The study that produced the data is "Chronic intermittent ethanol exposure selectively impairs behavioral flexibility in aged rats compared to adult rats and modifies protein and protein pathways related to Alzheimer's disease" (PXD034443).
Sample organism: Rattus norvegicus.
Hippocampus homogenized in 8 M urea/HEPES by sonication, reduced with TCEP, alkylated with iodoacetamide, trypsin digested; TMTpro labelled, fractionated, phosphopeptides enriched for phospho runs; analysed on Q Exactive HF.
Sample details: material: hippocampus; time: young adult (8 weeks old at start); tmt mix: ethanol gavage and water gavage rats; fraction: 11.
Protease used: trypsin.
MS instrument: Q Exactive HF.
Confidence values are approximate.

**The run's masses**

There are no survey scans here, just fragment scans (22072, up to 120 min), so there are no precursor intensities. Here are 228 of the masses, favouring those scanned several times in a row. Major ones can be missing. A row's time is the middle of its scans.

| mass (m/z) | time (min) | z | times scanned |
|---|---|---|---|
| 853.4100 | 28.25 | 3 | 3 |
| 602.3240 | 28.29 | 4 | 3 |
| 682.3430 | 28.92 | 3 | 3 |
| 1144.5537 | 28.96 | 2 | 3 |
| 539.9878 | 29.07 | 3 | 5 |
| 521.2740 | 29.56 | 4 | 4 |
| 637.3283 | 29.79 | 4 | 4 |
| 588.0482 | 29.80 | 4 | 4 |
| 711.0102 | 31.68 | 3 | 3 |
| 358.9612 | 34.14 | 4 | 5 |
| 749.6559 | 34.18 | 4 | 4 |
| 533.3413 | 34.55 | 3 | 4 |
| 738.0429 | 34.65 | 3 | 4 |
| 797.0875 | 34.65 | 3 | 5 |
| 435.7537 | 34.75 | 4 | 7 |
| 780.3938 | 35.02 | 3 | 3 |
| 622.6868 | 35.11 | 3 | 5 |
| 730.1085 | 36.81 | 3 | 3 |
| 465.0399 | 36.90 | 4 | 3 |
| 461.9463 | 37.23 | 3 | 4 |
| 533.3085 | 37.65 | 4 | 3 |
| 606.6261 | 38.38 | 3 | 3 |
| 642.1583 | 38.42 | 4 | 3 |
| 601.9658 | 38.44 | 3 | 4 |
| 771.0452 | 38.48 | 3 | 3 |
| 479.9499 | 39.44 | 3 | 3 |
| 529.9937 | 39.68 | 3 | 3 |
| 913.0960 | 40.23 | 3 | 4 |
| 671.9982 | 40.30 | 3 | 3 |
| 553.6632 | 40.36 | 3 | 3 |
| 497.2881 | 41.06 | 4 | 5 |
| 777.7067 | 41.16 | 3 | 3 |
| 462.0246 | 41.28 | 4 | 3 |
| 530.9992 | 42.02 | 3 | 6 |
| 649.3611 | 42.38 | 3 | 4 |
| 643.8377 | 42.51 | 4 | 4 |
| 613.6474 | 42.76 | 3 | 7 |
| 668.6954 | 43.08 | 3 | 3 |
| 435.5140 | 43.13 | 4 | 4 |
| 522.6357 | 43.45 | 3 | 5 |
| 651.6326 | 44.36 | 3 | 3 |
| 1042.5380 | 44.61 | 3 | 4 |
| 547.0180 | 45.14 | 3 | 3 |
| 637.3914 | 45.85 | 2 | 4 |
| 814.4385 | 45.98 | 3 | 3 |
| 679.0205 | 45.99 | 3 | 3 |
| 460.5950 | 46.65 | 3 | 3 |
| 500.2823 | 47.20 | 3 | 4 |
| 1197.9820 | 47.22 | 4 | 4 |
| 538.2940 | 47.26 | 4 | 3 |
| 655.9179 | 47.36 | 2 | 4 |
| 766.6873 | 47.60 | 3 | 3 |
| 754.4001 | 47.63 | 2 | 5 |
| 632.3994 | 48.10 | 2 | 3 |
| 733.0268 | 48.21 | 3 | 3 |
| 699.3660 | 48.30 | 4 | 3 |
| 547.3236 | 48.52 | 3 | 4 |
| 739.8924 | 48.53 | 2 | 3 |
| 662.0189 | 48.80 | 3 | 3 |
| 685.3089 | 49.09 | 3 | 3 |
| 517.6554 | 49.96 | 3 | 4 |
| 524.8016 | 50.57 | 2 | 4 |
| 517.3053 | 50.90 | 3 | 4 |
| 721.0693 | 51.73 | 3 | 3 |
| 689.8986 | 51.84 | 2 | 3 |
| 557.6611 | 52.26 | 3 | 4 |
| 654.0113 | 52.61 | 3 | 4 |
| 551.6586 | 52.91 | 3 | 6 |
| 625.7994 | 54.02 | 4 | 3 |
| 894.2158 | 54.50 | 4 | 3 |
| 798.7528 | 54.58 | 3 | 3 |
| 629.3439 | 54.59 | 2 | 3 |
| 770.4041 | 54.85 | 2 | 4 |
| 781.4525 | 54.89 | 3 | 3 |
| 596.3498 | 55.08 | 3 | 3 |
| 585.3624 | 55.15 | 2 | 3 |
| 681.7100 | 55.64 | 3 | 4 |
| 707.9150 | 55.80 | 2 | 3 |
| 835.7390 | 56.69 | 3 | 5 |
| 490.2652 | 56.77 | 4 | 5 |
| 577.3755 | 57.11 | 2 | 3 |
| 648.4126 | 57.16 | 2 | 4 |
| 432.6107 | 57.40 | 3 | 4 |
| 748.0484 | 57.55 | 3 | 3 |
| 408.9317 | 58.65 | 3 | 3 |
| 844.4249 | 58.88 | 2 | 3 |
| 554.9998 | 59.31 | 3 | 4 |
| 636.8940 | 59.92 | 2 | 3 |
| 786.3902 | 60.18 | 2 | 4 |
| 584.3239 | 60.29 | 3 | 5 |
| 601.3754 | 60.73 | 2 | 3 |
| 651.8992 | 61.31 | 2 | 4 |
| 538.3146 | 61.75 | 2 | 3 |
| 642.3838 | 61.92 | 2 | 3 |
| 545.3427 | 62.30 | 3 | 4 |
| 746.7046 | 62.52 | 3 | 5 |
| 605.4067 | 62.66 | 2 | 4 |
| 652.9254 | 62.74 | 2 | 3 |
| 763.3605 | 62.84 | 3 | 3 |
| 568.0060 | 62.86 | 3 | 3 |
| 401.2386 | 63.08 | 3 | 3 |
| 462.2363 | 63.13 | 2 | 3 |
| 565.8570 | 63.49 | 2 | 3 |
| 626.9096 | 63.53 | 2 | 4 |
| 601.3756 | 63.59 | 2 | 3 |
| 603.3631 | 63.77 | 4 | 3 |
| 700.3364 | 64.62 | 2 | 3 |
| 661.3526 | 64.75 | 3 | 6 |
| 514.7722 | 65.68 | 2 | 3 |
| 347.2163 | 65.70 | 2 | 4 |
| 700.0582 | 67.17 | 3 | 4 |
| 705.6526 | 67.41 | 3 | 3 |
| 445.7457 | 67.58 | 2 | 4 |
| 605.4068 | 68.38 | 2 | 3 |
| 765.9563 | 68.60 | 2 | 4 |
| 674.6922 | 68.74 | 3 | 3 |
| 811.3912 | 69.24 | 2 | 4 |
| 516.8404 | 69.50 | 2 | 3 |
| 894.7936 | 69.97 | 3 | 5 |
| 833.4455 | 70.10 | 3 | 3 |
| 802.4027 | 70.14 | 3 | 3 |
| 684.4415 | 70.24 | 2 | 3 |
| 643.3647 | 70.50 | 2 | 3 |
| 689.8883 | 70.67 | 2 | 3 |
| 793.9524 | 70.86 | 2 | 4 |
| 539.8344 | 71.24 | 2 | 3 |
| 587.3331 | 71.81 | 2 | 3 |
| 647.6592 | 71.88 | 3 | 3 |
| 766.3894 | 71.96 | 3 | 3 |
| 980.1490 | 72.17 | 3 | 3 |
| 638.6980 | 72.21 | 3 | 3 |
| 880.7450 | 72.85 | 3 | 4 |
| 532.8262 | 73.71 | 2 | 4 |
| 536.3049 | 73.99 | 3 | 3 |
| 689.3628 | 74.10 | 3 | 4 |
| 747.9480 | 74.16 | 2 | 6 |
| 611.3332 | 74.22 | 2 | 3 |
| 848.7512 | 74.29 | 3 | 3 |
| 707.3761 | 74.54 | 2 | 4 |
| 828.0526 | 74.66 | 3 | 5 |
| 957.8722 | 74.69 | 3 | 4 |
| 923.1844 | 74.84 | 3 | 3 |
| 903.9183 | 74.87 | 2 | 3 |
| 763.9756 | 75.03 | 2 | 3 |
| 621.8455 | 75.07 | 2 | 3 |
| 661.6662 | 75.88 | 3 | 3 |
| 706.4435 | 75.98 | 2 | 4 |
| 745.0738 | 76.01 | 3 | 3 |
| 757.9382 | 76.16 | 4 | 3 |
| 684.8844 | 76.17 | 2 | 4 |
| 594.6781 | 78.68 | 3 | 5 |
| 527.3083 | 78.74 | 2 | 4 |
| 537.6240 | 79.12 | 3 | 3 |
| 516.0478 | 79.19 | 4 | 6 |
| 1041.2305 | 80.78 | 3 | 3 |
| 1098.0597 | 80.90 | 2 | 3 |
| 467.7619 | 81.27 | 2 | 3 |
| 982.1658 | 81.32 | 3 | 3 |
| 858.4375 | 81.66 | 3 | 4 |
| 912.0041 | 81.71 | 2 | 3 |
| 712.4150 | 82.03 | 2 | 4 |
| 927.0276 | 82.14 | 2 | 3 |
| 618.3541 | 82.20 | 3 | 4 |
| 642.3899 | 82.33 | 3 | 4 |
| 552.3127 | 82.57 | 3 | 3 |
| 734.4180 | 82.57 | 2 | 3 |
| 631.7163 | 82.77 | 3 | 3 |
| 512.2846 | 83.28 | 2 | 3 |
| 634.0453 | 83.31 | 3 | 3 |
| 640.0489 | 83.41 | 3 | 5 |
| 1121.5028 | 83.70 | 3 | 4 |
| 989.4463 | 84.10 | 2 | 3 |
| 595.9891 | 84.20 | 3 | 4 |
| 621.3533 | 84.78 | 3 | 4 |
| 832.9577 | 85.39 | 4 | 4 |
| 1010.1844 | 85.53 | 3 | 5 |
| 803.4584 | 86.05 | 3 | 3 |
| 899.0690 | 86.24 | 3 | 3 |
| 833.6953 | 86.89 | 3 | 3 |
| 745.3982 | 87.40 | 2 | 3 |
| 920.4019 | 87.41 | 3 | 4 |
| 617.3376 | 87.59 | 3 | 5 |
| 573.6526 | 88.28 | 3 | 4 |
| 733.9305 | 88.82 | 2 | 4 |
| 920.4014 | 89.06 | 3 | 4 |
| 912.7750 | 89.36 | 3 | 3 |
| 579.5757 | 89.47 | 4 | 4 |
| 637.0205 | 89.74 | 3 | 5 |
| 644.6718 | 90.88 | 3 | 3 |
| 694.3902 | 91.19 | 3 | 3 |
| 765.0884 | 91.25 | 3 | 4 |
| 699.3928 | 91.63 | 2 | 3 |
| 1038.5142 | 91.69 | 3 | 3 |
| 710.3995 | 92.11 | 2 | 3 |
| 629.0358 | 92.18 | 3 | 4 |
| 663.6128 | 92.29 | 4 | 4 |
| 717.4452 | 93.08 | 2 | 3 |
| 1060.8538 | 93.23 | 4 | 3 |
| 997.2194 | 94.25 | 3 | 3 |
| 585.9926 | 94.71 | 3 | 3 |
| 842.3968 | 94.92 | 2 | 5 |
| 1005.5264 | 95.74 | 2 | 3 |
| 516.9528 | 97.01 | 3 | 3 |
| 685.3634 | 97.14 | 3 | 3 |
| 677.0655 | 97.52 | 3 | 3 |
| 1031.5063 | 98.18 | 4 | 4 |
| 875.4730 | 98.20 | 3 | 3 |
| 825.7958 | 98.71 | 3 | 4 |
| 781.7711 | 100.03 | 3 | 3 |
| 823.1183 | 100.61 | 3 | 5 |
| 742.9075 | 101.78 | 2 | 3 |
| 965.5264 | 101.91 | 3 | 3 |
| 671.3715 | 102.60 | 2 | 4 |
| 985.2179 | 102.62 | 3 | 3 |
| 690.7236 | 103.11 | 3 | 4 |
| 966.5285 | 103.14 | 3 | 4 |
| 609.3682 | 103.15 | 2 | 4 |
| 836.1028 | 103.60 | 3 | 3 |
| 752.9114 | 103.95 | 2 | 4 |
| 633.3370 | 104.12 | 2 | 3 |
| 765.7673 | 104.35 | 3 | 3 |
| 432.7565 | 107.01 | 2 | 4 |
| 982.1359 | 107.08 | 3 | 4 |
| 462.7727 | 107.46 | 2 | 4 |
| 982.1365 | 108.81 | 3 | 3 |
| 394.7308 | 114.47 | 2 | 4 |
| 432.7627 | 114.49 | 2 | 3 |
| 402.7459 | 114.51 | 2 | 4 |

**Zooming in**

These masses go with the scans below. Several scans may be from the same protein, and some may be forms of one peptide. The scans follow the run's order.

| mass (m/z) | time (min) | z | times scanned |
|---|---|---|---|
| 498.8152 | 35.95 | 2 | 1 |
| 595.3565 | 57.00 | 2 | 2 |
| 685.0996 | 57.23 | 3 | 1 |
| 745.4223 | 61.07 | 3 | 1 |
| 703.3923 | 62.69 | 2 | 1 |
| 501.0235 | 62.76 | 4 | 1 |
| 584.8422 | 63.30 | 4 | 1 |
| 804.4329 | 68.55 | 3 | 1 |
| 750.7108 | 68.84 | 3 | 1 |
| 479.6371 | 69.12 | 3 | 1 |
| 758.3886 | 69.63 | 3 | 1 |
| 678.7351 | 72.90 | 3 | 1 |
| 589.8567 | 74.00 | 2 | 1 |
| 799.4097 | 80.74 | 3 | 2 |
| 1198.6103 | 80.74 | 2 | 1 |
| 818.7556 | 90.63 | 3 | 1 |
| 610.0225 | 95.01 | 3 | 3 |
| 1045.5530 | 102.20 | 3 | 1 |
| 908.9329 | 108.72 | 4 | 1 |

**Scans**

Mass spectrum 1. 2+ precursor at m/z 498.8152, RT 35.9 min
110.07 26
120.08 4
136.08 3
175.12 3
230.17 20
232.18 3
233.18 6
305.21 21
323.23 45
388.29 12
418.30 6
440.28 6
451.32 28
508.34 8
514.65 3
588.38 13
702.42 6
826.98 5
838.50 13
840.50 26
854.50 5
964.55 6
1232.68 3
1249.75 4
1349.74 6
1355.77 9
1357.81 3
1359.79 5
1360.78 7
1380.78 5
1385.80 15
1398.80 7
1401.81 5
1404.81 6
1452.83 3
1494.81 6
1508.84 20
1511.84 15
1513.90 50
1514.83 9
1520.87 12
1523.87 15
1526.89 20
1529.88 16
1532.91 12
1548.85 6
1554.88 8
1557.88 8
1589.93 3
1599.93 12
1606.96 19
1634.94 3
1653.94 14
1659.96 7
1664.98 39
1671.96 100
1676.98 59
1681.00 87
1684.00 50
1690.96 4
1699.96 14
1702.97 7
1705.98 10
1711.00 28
Identified fragments: no assignments
Top candidate: unidentified

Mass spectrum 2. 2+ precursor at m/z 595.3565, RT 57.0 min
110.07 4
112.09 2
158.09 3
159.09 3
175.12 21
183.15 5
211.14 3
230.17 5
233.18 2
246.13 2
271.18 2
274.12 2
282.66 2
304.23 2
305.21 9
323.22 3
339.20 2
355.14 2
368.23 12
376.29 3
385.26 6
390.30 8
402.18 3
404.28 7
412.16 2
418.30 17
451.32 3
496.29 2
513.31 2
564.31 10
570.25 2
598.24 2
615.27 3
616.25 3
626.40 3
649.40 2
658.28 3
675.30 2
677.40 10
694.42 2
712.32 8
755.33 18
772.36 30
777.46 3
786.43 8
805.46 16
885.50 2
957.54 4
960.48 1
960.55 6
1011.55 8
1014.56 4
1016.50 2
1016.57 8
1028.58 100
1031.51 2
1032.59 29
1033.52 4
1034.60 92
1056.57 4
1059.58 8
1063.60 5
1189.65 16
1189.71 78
Identified fragments: 175.12 y1, 385.26 y3, 513.31 y4, 626.40 y5, 786.43 y6, 404.28 b1, 564.31 b2, 677.40 b3, 805.46 b4, 158.09 y1-17, 271.18 y2-17, 368.23 y3-17, 496.29 y4-17, 376.29 a1, 649.40 a3, 777.46 a4, 1189.71 precursor, 112.09 immonium R-17, 305.21 intact tag
Top candidate: [+304.2071]-VC[+57.0215]LQPIR, probability 0.98

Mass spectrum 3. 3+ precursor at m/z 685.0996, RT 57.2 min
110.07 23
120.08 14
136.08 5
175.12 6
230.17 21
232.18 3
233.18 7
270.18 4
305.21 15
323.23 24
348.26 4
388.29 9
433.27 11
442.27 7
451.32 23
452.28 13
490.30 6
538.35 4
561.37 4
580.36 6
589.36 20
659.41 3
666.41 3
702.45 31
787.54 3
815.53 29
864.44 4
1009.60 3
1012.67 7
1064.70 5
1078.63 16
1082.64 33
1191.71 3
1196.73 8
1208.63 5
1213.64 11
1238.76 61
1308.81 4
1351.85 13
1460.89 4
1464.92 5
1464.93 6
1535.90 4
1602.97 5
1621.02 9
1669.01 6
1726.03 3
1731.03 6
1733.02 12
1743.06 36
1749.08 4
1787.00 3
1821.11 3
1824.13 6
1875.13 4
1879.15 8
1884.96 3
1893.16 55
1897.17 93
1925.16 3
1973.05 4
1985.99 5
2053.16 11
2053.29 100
Identified fragments: 451.32 y1, 580.36 y2, 1012.67 y3, 1238.76 y5, 1351.85 y6, 1464.93 y7, 1621.02 y9, 433.27 b1, 490.30 b2, 589.36 b3, 702.45 b4, 815.53 b5, 1602.97 b9, 561.37 a3, 787.54 a5, 2053.29 precursor, 659.41 int PEK[+304.2071], 305.21 intact tag
Top candidate: [+304.2071]-QGVLLPEK[+304.2071]EK[+304.2071], probability 0.99

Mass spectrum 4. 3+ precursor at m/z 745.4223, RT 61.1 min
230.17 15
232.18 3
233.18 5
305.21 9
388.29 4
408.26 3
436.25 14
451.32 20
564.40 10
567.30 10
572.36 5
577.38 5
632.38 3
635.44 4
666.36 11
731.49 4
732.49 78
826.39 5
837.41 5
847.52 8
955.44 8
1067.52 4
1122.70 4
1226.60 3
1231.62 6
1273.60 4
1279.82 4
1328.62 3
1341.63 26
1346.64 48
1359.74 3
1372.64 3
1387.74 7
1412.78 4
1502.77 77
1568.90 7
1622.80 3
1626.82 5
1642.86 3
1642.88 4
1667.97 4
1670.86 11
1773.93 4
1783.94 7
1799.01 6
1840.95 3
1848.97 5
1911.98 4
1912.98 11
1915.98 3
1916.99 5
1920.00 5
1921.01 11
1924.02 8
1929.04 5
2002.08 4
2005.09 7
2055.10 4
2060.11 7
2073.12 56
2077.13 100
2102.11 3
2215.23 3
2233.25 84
Identified fragments: 451.32 y1, 564.40 y2, 635.44 y3, 732.49 y4, 847.52 y5, 1279.82 y6, 1568.90 y8, 1667.97 y9, 1799.01 y10, 436.25 b1, 567.30 b2, 666.36 b3, 826.39 b4, 955.44 b5, 1387.74 b6, 1502.77 b7, 1670.86 b9, 1783.94 b10, 408.26 a1, 1359.74 a6, 1642.86 a9, 837.41 int C[+57.0215]EK[+304.2071]D, 305.21 intact tag
Top candidate: [+304.2071]-MMVC[+57.0215]EK[+304.2071]DPALK[+304.2071], probability 0.99

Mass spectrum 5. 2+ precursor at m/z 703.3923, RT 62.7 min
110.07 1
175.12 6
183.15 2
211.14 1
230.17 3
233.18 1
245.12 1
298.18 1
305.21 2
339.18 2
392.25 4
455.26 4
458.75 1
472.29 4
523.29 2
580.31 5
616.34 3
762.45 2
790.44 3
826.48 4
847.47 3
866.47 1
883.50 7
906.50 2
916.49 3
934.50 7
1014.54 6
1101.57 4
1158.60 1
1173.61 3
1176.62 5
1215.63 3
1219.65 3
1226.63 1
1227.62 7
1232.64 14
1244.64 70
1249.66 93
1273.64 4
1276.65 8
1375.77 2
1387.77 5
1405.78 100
Identified fragments: 175.12 y1, 472.29 y4, 616.34 y6, 826.48 y8, 883.50 y9, 1014.54 y10, 392.25 b1, 523.29 b2, 580.31 b3, 790.44 b5, 847.47 b6, 934.50 b7, 245.12 y2-17, 455.26 y4-17, 866.47 y9-17, 916.49 b7-18, 762.45 a5, 906.50 a7, 1405.78 precursor, 305.21 intact tag
Top candidate: [+304.2071]-SMGPLGSPLSR, probability 0.99

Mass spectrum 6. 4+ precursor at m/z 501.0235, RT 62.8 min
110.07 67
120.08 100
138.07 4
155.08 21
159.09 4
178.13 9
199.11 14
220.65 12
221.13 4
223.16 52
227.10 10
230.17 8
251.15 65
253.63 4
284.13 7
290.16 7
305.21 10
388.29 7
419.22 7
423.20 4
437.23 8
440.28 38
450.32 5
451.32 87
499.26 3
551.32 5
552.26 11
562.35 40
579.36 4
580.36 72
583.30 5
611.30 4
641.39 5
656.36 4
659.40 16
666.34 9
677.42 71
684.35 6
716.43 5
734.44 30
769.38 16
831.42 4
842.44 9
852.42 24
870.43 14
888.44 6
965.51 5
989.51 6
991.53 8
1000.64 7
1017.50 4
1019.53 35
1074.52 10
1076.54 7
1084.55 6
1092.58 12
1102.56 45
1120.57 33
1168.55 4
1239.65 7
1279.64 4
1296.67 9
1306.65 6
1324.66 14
Identified fragments: 451.32 y1, 580.36 y2, 677.42 y3, 734.44 y4, 1019.53 b5, 1120.57 b6, 1324.66 b8, 562.35 y2-18, 659.40 y3-18, 716.43 y4-18, 1102.56 b6-18, 1306.65 b8-18, 991.53 a5, 1092.58 a6, 1296.67 a8, 155.08 int GP, 199.11 int PE-28, 227.10 int PE, 284.13 int GPE, 110.07 immonium H, 120.08 immonium F, 159.09 immonium W, 305.21 intact tag
Top candidate: [+304.2071]-HLWDYTFGPEK[+304.2071], probability 0.99

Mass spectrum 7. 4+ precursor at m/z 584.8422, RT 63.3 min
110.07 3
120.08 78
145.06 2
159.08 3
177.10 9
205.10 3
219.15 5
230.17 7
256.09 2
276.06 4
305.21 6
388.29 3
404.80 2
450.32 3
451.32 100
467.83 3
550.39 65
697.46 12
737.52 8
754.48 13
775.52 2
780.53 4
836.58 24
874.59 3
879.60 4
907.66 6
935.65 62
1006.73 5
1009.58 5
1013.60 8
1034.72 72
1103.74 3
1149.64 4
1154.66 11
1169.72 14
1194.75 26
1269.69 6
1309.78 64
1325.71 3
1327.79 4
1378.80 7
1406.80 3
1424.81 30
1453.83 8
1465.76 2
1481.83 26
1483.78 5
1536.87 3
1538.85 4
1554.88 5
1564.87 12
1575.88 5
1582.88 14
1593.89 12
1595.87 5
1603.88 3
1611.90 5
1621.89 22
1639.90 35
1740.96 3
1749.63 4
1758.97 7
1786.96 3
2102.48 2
Identified fragments: 451.32 y1, 550.39 y2, 697.46 y3, 754.48 y4, 737.52 b1, 836.58 b2, 935.65 b3, 1034.72 b4, 1194.75 b5, 1309.78 b6, 1424.81 b7, 1481.83 b8, 1582.88 b9, 1639.90 b10, 1786.96 b11, 1406.80 b7-18, 1564.87 b9-18, 1621.89 b10-18, 907.66 a3, 1006.73 a4, 1453.83 a8, 1554.88 a9, 1611.90 a10, 1758.97 a11, 159.08 int GT, 177.10 int GF-28, 205.10 int GF, 276.06 int C[+57.0215]D, 120.08 immonium F, 305.21 intact tag
Top candidate: [+304.2071]-K[+304.2071]VVVC[+57.0215]DN[+0.9840]GTGFVK[+304.2071], probability 0.99

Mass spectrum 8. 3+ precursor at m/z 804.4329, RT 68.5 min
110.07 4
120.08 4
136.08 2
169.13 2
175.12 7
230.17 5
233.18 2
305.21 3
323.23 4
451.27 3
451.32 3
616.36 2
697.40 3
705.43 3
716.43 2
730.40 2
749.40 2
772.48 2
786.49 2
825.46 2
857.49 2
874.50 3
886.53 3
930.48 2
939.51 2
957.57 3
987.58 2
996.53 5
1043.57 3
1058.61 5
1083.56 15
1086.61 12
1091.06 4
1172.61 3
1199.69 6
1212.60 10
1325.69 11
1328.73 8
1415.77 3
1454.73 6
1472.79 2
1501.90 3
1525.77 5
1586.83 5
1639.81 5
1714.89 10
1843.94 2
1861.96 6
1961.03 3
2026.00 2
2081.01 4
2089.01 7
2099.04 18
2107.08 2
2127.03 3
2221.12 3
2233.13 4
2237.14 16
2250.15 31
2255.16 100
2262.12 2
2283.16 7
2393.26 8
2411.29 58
Identified fragments: 175.12 y1, 451.27 y3, 1043.57 y8, 1172.61 y9, 1328.73 y10, 1472.79 y12, 939.51 b6, 1083.56 b8, 1961.03 b15, 2237.14 b17, 2411.29 precursor, 110.07 immonium H, 136.08 immonium Y, 305.21 intact tag
Top candidate: [+304.2071]-VIDGP[+15.9949]HSGREGEIRHLYR, probability 0.25; or [+304.2071]-VIDGPH[+15.9949]SGREGEIRHLYR, probability 0.10
The peaks do not settle the modification site.

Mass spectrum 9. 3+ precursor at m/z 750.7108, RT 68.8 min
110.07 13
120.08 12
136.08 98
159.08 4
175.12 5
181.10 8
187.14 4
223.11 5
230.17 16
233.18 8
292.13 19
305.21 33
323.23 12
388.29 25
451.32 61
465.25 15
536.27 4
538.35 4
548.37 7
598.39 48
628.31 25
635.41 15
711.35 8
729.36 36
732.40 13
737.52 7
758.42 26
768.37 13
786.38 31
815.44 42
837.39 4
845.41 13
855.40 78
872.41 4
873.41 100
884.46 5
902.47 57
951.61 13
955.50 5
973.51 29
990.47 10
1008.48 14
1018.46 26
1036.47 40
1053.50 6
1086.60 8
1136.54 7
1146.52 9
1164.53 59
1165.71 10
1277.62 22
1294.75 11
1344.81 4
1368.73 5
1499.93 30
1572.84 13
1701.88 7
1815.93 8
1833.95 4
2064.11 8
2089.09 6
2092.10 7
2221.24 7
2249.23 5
Identified fragments: 451.32 y1, 598.39 y2, 758.42 y3, 815.44 y4, 902.47 y5, 973.51 y6, 1086.60 y7, 465.25 b1, 628.31 b2, 729.36 b3, 786.38 b4, 873.41 b5, 1036.47 b6, 1164.53 b7, 1277.62 b8, 884.46 y5-18, 955.50 y6-18, 711.35 b3-18, 768.37 b4-18, 855.40 b5-18, 1018.46 b6-18, 1146.52 b7-18, 845.41 a5, 1008.48 a6, 1136.54 a7, 159.08 int TG, 292.13 int YQ, 120.08 immonium F, 136.08 immonium Y, 305.21 intact tag
Top candidate: [+304.2071]-C[+57.0215]YTGSYQLASGC[+57.0215]FK[+304.2071], probability 0.99

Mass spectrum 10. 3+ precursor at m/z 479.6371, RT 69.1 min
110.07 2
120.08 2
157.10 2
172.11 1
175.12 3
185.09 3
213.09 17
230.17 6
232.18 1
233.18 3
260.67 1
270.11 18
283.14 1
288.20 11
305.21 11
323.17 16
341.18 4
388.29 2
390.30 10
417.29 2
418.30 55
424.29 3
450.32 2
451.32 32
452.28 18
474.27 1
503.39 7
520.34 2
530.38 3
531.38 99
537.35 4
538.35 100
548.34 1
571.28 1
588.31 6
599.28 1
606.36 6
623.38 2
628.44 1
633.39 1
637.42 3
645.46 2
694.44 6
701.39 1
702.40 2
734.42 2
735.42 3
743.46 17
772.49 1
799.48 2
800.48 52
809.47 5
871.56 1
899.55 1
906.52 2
Identified fragments: 451.32 y1, 538.35 y2, 637.42 y3, 694.44 y4, 809.47 y5, 906.52 y6, 418.30 b1, 531.38 b2, 628.44 b3, 743.46 b4, 800.48 b5, 899.55 b6, 520.34 y2-18, 260.67 y2-18^2, 390.30 a1, 503.39 a2, 772.49 a5, 871.56 a6, 157.10 int GV, 185.09 int PD-28, 213.09 int PD, 270.11 int PDG, 305.21 intact tag
Top candidate: [+304.2071]-LLPDGVSK[+304.2071], probability 0.99
Likely co-fragmented peptide: [+304.2071]-FPGQLNADLR [z=3] - 175.12 y1, 288.20 y2, 474.27 y4, 588.31 y5, 606.36 b3, 701.39 y6, 734.42 b4

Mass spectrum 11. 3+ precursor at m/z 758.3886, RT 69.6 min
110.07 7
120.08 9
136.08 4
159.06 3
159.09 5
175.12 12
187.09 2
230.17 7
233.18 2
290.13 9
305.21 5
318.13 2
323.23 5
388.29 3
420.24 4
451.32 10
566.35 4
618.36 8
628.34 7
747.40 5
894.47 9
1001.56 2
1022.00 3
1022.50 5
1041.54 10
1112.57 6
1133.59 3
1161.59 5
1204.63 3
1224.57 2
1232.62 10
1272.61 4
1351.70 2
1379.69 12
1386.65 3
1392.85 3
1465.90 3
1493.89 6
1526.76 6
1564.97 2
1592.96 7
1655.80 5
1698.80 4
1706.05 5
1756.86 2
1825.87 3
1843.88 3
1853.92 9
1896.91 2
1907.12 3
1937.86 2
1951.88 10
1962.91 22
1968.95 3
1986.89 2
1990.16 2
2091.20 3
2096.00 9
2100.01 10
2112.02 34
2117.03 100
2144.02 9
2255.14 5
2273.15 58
Identified fragments: no assignments
Top candidate: none found

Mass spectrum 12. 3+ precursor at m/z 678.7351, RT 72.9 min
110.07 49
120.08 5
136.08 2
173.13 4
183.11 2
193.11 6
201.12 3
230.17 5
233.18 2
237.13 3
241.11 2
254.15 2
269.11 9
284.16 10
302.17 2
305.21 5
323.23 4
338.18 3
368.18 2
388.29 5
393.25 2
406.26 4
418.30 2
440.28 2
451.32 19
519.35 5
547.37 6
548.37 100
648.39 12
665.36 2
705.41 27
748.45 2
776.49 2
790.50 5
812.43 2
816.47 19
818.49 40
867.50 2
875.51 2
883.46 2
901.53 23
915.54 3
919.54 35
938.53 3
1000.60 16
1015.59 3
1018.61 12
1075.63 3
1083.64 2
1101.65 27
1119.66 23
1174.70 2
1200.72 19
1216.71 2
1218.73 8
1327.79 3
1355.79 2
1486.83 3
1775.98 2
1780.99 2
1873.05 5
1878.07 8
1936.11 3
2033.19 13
Identified fragments: 451.32 y1, 548.37 y2, 816.47 y4, 915.54 y5, 1216.71 y8, 406.26 b1, 519.35 b2, 648.39 b3, 705.41 b4, 818.49 b5, 919.54 b6, 1018.61 b7, 1119.66 b8, 1218.73 b9, 1355.79 b10, 1486.83 b11, 901.53 b6-18, 1000.60 b7-18, 1101.65 b8-18, 1200.72 b9-18, 790.50 a5, 1327.79 a10, 173.13 int TV-28, 183.11 int TV-18, 201.12 int TV, 237.13 int VH, 241.11 int HM-28, 269.11 int HM, 284.16 int TVT-18, 302.17 int TVT, 338.18 int TVH, 368.18 int VHM, 110.07 immonium H, 305.21 intact tag
Top candidate: [+304.2071]-TIEGITVTVHMPK[+304.2071], probability 0.99

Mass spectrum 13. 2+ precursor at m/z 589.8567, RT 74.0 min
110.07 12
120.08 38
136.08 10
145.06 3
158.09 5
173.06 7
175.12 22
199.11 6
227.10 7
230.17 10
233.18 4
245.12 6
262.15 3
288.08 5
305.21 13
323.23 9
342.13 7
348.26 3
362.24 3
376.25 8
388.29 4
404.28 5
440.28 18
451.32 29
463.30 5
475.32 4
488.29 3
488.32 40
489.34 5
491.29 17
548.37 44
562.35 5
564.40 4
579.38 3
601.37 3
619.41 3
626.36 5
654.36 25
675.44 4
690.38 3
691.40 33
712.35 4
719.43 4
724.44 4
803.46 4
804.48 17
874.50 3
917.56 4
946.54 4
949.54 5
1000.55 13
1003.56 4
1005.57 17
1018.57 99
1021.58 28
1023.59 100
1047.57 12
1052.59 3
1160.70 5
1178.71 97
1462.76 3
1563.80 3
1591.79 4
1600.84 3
Identified fragments: 175.12 y1, 262.15 y2, 488.32 y4, 690.38 y6, 803.46 y7, 376.25 b1, 489.34 b2, 691.40 b4, 804.48 b5, 917.56 b6, 158.09 y1-17, 245.12 y2-17, 348.26 a1, 548.37 a3, 1178.71 precursor, 305.21 intact tag
Top candidate: [+304.2071]-ALSDLLSR, probability 0.99

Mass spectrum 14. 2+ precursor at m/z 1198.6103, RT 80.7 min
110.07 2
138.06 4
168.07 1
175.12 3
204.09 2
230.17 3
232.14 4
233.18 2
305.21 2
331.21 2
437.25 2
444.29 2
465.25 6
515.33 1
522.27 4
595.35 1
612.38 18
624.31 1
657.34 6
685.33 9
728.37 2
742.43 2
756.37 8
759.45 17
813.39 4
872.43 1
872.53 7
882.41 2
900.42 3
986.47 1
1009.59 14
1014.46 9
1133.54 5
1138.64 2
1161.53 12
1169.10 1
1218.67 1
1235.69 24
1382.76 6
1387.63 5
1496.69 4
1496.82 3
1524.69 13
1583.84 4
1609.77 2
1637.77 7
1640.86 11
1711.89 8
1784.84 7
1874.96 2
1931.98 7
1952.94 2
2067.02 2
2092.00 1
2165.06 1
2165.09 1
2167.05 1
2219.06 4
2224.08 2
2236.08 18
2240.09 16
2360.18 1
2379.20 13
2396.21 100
Identified fragments: 175.12 y1, 232.14 y2, 331.21 y3, 444.29 y4, 515.33 y5, 612.38 y6, 759.45 y7, 872.53 y8, 1009.59 y9, 1138.64 y10, 1235.69 y11, 1382.76 y12, 1583.84 y14, 1640.86 y15, 1711.89 y16, 1874.96 y17, 1931.98 y18, 465.25 b1, 522.27 b2, 685.33 b3, 756.37 b4, 813.39 b5, 900.42 b6, 1014.46 b7, 1161.53 b8, 1387.63 b10, 1524.69 b11, 1637.77 b12, 1784.84 b13, 1952.94 b15, 2165.09 b17, 595.35 y6-17, 742.43 y7-17, 1218.67 y11-17, 882.41 b6-18, 437.25 a1, 657.34 a3, 728.37 a4, 872.43 a6, 986.47 a7, 1133.54 a8, 1496.69 a11, 1609.77 a12, 2396.21 precursor, 624.31 int PEHIF, 110.07 immonium H, 305.21 intact tag
Top candidate: [+304.2071]-C[+57.0215]GYAGSNFPEHIFPALVGR, probability 0.99

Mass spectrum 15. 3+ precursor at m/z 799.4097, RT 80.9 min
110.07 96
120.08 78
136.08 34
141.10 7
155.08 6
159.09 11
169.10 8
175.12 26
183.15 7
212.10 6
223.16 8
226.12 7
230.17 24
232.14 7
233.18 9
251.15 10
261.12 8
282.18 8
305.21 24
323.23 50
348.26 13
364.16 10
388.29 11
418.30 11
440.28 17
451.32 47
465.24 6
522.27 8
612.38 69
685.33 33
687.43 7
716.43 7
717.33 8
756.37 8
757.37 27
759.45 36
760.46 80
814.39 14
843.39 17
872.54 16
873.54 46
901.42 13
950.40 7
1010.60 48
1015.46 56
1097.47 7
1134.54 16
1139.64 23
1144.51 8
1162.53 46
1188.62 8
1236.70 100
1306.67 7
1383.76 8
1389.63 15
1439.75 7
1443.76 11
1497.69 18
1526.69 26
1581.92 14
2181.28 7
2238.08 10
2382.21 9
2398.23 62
The same neutral mass as scan 14, in a different charge state and at about the same time. The peaks in common include scan 14's b2, b3, b4, y1, y2, y6, y7 and y8.
Identified fragments: 175.12 y1, 232.14 y2, 612.38 y6, 759.45 y7, 872.54 y8, 465.24 b1, 522.27 b2, 685.33 b3, 756.37 b4, 1144.51 b8-17, 282.18 int PAL, 364.16 int PEH, 110.07 immonium H, 120.08 immonium F, 136.08 immonium Y, 305.21 intact tag
Top candidate: [+304.2071]-C[+57.0215]GYAGSNFPEHIFPALVGR, probability 0.99

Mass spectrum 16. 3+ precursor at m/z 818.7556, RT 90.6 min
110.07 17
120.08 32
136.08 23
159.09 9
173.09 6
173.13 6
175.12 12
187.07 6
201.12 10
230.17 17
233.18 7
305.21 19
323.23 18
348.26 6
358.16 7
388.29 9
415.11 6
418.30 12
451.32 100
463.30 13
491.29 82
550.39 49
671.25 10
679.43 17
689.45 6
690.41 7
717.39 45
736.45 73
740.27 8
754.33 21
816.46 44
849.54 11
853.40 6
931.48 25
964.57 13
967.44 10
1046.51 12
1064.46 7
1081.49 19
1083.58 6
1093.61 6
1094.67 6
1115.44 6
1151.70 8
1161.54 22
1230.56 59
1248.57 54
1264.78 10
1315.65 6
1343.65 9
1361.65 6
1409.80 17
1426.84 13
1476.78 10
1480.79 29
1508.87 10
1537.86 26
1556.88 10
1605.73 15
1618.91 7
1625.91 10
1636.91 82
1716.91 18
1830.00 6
Identified fragments: 451.32 y1, 550.39 y2, 679.43 y3, 736.45 y4, 849.54 y5, 964.57 y6, 1093.61 y7, 491.29 b1, 717.39 b3, 816.46 b4, 931.48 b5, 1046.51 b6, 1161.54 b7, 1248.57 b8, 1361.65 b9, 1605.73 b11, 1230.56 b8-18, 1343.65 b9-18, 463.30 a1, 173.13 int SI-28, 187.07 int GE, 201.12 int SI, 358.16 int IED, 671.25 int PEVDDD, 159.09 immonium W, 305.21 intact tag
Top candidate: [+304.2071]-WPEVDDDSIEDLGEVK[+304.2071], probability 0.99

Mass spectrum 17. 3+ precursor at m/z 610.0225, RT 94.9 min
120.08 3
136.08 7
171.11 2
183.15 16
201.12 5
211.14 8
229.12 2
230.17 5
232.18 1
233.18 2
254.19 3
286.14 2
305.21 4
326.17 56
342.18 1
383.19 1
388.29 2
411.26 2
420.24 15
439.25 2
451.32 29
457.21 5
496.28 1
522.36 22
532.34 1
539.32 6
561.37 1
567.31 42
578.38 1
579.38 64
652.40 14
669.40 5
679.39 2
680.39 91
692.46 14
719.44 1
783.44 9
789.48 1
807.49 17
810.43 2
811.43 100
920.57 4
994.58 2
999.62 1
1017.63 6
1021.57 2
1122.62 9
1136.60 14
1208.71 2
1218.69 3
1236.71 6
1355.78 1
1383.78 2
Identified fragments: 451.32 y1, 522.36 y2, 579.38 y3, 692.46 y4, 807.49 y5, 920.57 y6, 1017.63 y7, 420.24 b1, 567.31 b2, 680.39 b3, 811.43 b4, 1021.57 b6, 1136.60 b7, 561.37 y3-18, 789.48 y5-18, 999.62 y7-18, 539.32 a2, 652.40 a3, 783.44 a4, 171.11 int LG, 183.15 int PL-28, 201.12 int LD-28, 211.14 int PL, 229.12 int LD, 286.14 int DLG, 326.17 int PLD, 342.18 int IMP, 439.25 int PLDL, 457.21 int MPLD, 496.28 int PLDLG, 120.08 immonium F, 305.21 intact tag
Top candidate: [+304.2071]-DFIMPLDLGAK[+304.2071], probability 0.99

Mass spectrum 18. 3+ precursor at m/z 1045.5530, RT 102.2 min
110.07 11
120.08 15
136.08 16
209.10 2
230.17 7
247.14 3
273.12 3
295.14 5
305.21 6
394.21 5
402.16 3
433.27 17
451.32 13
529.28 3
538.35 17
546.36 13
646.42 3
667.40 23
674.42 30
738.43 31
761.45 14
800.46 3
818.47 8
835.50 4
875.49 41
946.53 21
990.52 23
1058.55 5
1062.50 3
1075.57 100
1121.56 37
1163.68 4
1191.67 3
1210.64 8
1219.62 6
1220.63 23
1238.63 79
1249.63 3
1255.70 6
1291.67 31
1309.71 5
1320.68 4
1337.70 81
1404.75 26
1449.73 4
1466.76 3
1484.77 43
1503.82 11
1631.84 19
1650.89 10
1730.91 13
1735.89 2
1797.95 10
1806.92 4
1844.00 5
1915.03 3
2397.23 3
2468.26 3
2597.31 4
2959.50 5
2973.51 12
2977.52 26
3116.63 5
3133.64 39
Identified fragments: 451.32 y1, 538.35 y2, 667.40 y3, 738.43 y4, 875.49 y5, 990.52 y6, 1121.56 y7, 1220.63 y8, 1291.67 y9, 1404.75 y10, 1503.82 y11, 1650.89 y12, 1797.95 y13, 433.27 b1, 546.36 b2, 674.42 b3, 761.45 b4, 818.47 b5, 946.53 b6, 1075.57 b7, 1238.63 b8, 1337.70 b9, 1484.77 b10, 1631.84 b11, 1730.91 b12, 1844.00 b13, 1915.03 b14, 2397.23 b18, 2468.26 b19, 2597.31 b20, 800.46 b5-18, 1058.55 b7-17, 1320.68 b9-17, 1466.76 b10-18, 646.42 a3, 1210.64 a8, 1309.71 a9, 209.10 int HA, 247.14 int VF, 273.12 int QSG, 295.14 int FF, 394.21 int VFF, 402.16 int SGQE, 110.07 immonium H, 120.08 immonium F, 136.08 immonium Y, 305.21 intact tag
Top candidate: [+304.2071]-QLQSGQEYVFFVLAVMDHAESK[+304.2071], probability 0.99

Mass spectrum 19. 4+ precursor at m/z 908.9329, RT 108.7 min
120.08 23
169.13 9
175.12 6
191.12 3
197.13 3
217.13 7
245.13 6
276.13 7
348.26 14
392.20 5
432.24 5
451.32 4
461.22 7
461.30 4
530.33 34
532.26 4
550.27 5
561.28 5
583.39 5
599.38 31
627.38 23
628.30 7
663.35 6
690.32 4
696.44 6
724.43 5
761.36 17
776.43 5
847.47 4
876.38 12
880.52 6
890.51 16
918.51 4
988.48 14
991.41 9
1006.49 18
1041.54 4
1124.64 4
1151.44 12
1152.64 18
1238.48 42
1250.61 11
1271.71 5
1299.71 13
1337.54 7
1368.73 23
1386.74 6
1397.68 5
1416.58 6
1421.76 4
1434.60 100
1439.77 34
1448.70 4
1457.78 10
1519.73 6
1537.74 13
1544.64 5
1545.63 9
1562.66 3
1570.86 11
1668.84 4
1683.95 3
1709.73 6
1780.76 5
Identified fragments: 175.12 y1, 432.24 y3, 561.28 y4, 690.32 y5, 761.36 y6, 876.38 y7, 991.41 y8, 1151.44 y9, 1238.48 y10, 1337.54 y11, 1434.60 y12, 1562.66 y13, 1709.73 y14, 1780.76 y15, 461.30 b2, 628.30 b3, 1006.49 b7, 1250.61 b9, 1397.68 b10, 1668.84 b13, 1416.58 y12-18, 1544.64 y13-18, 1545.63 y13-17, 530.33 b3-98, 627.38 b4-98, 724.43 b5-98, 988.48 b7-18, 1152.64 b9-98, 1299.71 b10-98, 1386.74 b11-98, 1457.78 b12-98, 1537.74 b12-18, 1570.86 b13-98, 1683.95 b14-98, 169.13 int PV-28, 197.13 int PV, 217.13 int PF-28, 245.13 int PF, 276.13 int FQ, 392.20 int PFF, 550.27 int PFFSA, 663.35 int PFFSAI, 120.08 immonium F
Top candidate: [+304.2071]-GVS[+79.9663]PPPSPFFSAILAAFQPVSC[+57.0215]DDAEEAWR, probability 0.98

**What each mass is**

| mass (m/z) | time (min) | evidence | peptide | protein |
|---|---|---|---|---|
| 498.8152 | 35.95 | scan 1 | unknown | - |
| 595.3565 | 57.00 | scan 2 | [+304.2071]-VC[+57.0215]LQPIR | Ptprd (or a close relative) |
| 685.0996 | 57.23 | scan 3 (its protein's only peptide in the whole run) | [+304.2071]-QGVLLPEK[+304.2071]EK[+304.2071] | Pex1 (rests on one peptide) |
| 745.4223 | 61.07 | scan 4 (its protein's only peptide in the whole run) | [+304.2071]-MMVC[+57.0215]EK[+304.2071]DPALK[+304.2071] | Cntfr (rests on one peptide) |
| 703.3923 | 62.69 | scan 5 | [+304.2071]-SMGPLGSPLSR | Pck2 |
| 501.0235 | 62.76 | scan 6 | [+304.2071]-HLWDYTFGPEK[+304.2071] | Actr2 |
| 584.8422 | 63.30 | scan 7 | [+304.2071]-K[+304.2071]VVVC[+57.0215]DN[+0.9840]GTGFVK[+304.2071] | Actr2 |
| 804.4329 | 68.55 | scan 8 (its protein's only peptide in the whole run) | [+304.2071]-VIDGP[+15.9949]HSGREGEIRHLYR (only a guess) | Supt5h, if the peptide is right (rests on one peptide) |
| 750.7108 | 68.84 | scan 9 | [+304.2071]-C[+57.0215]YTGSYQLASGC[+57.0215]FK[+304.2071] | Fry |
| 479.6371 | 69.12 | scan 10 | [+304.2071]-LLPDGVSK[+304.2071] | Fry |
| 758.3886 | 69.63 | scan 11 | unknown | - |
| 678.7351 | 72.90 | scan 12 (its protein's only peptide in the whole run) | [+304.2071]-TIEGITVTVHMPK[+304.2071] | Ap3m1 (rests on one peptide) |
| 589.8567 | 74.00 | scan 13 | [+304.2071]-ALSDLLSR | Fry |
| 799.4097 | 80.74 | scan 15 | [+304.2071]-C[+57.0215]GYAGSNFPEHIFPALVGR | Actr2 |
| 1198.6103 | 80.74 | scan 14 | [+304.2071]-C[+57.0215]GYAGSNFPEHIFPALVGR | Actr2 |
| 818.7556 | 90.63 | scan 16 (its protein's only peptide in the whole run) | [+304.2071]-WPEVDDDSIEDLGEVK[+304.2071] | Denr (rests on one peptide) |
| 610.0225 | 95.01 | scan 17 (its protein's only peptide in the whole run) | [+304.2071]-DFIMPLDLGAK[+304.2071] | D2hgdh (rests on one peptide) |
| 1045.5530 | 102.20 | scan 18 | [+304.2071]-QLQSGQEYVFFVLAVMDHAESK[+304.2071] | Ptprd |
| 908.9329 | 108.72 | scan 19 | [+304.2071]-GVS[+79.9663]PPPSPFFSAILAAFQPVSC[+57.0215]DDAEEAWR | Fry |

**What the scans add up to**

- Scans 2 and 18: 2 peptides of protein-tyrosine-phosphatase (Ptprd, A0A8I6AEM0). These scans cover residues 1225-1246 and 1697-1703 of its 1923 residues. 1 of the peptides could also come from a close relative.
- Scans 6, 7, 14 and 15: 3 peptides of Actin-related protein 2 (Actr2, Q5M7U6). These scans cover residues 7-38 and 87-97 of its 394 residues.
- Scans 9, 10, 13 and 19: 4 peptides of FRY microtubule binding protein (Fry, A0A096MKB4). These scans cover residues 660-667, 1271-1284, 1929-1936 and 2699-2728 of its 3056 residues.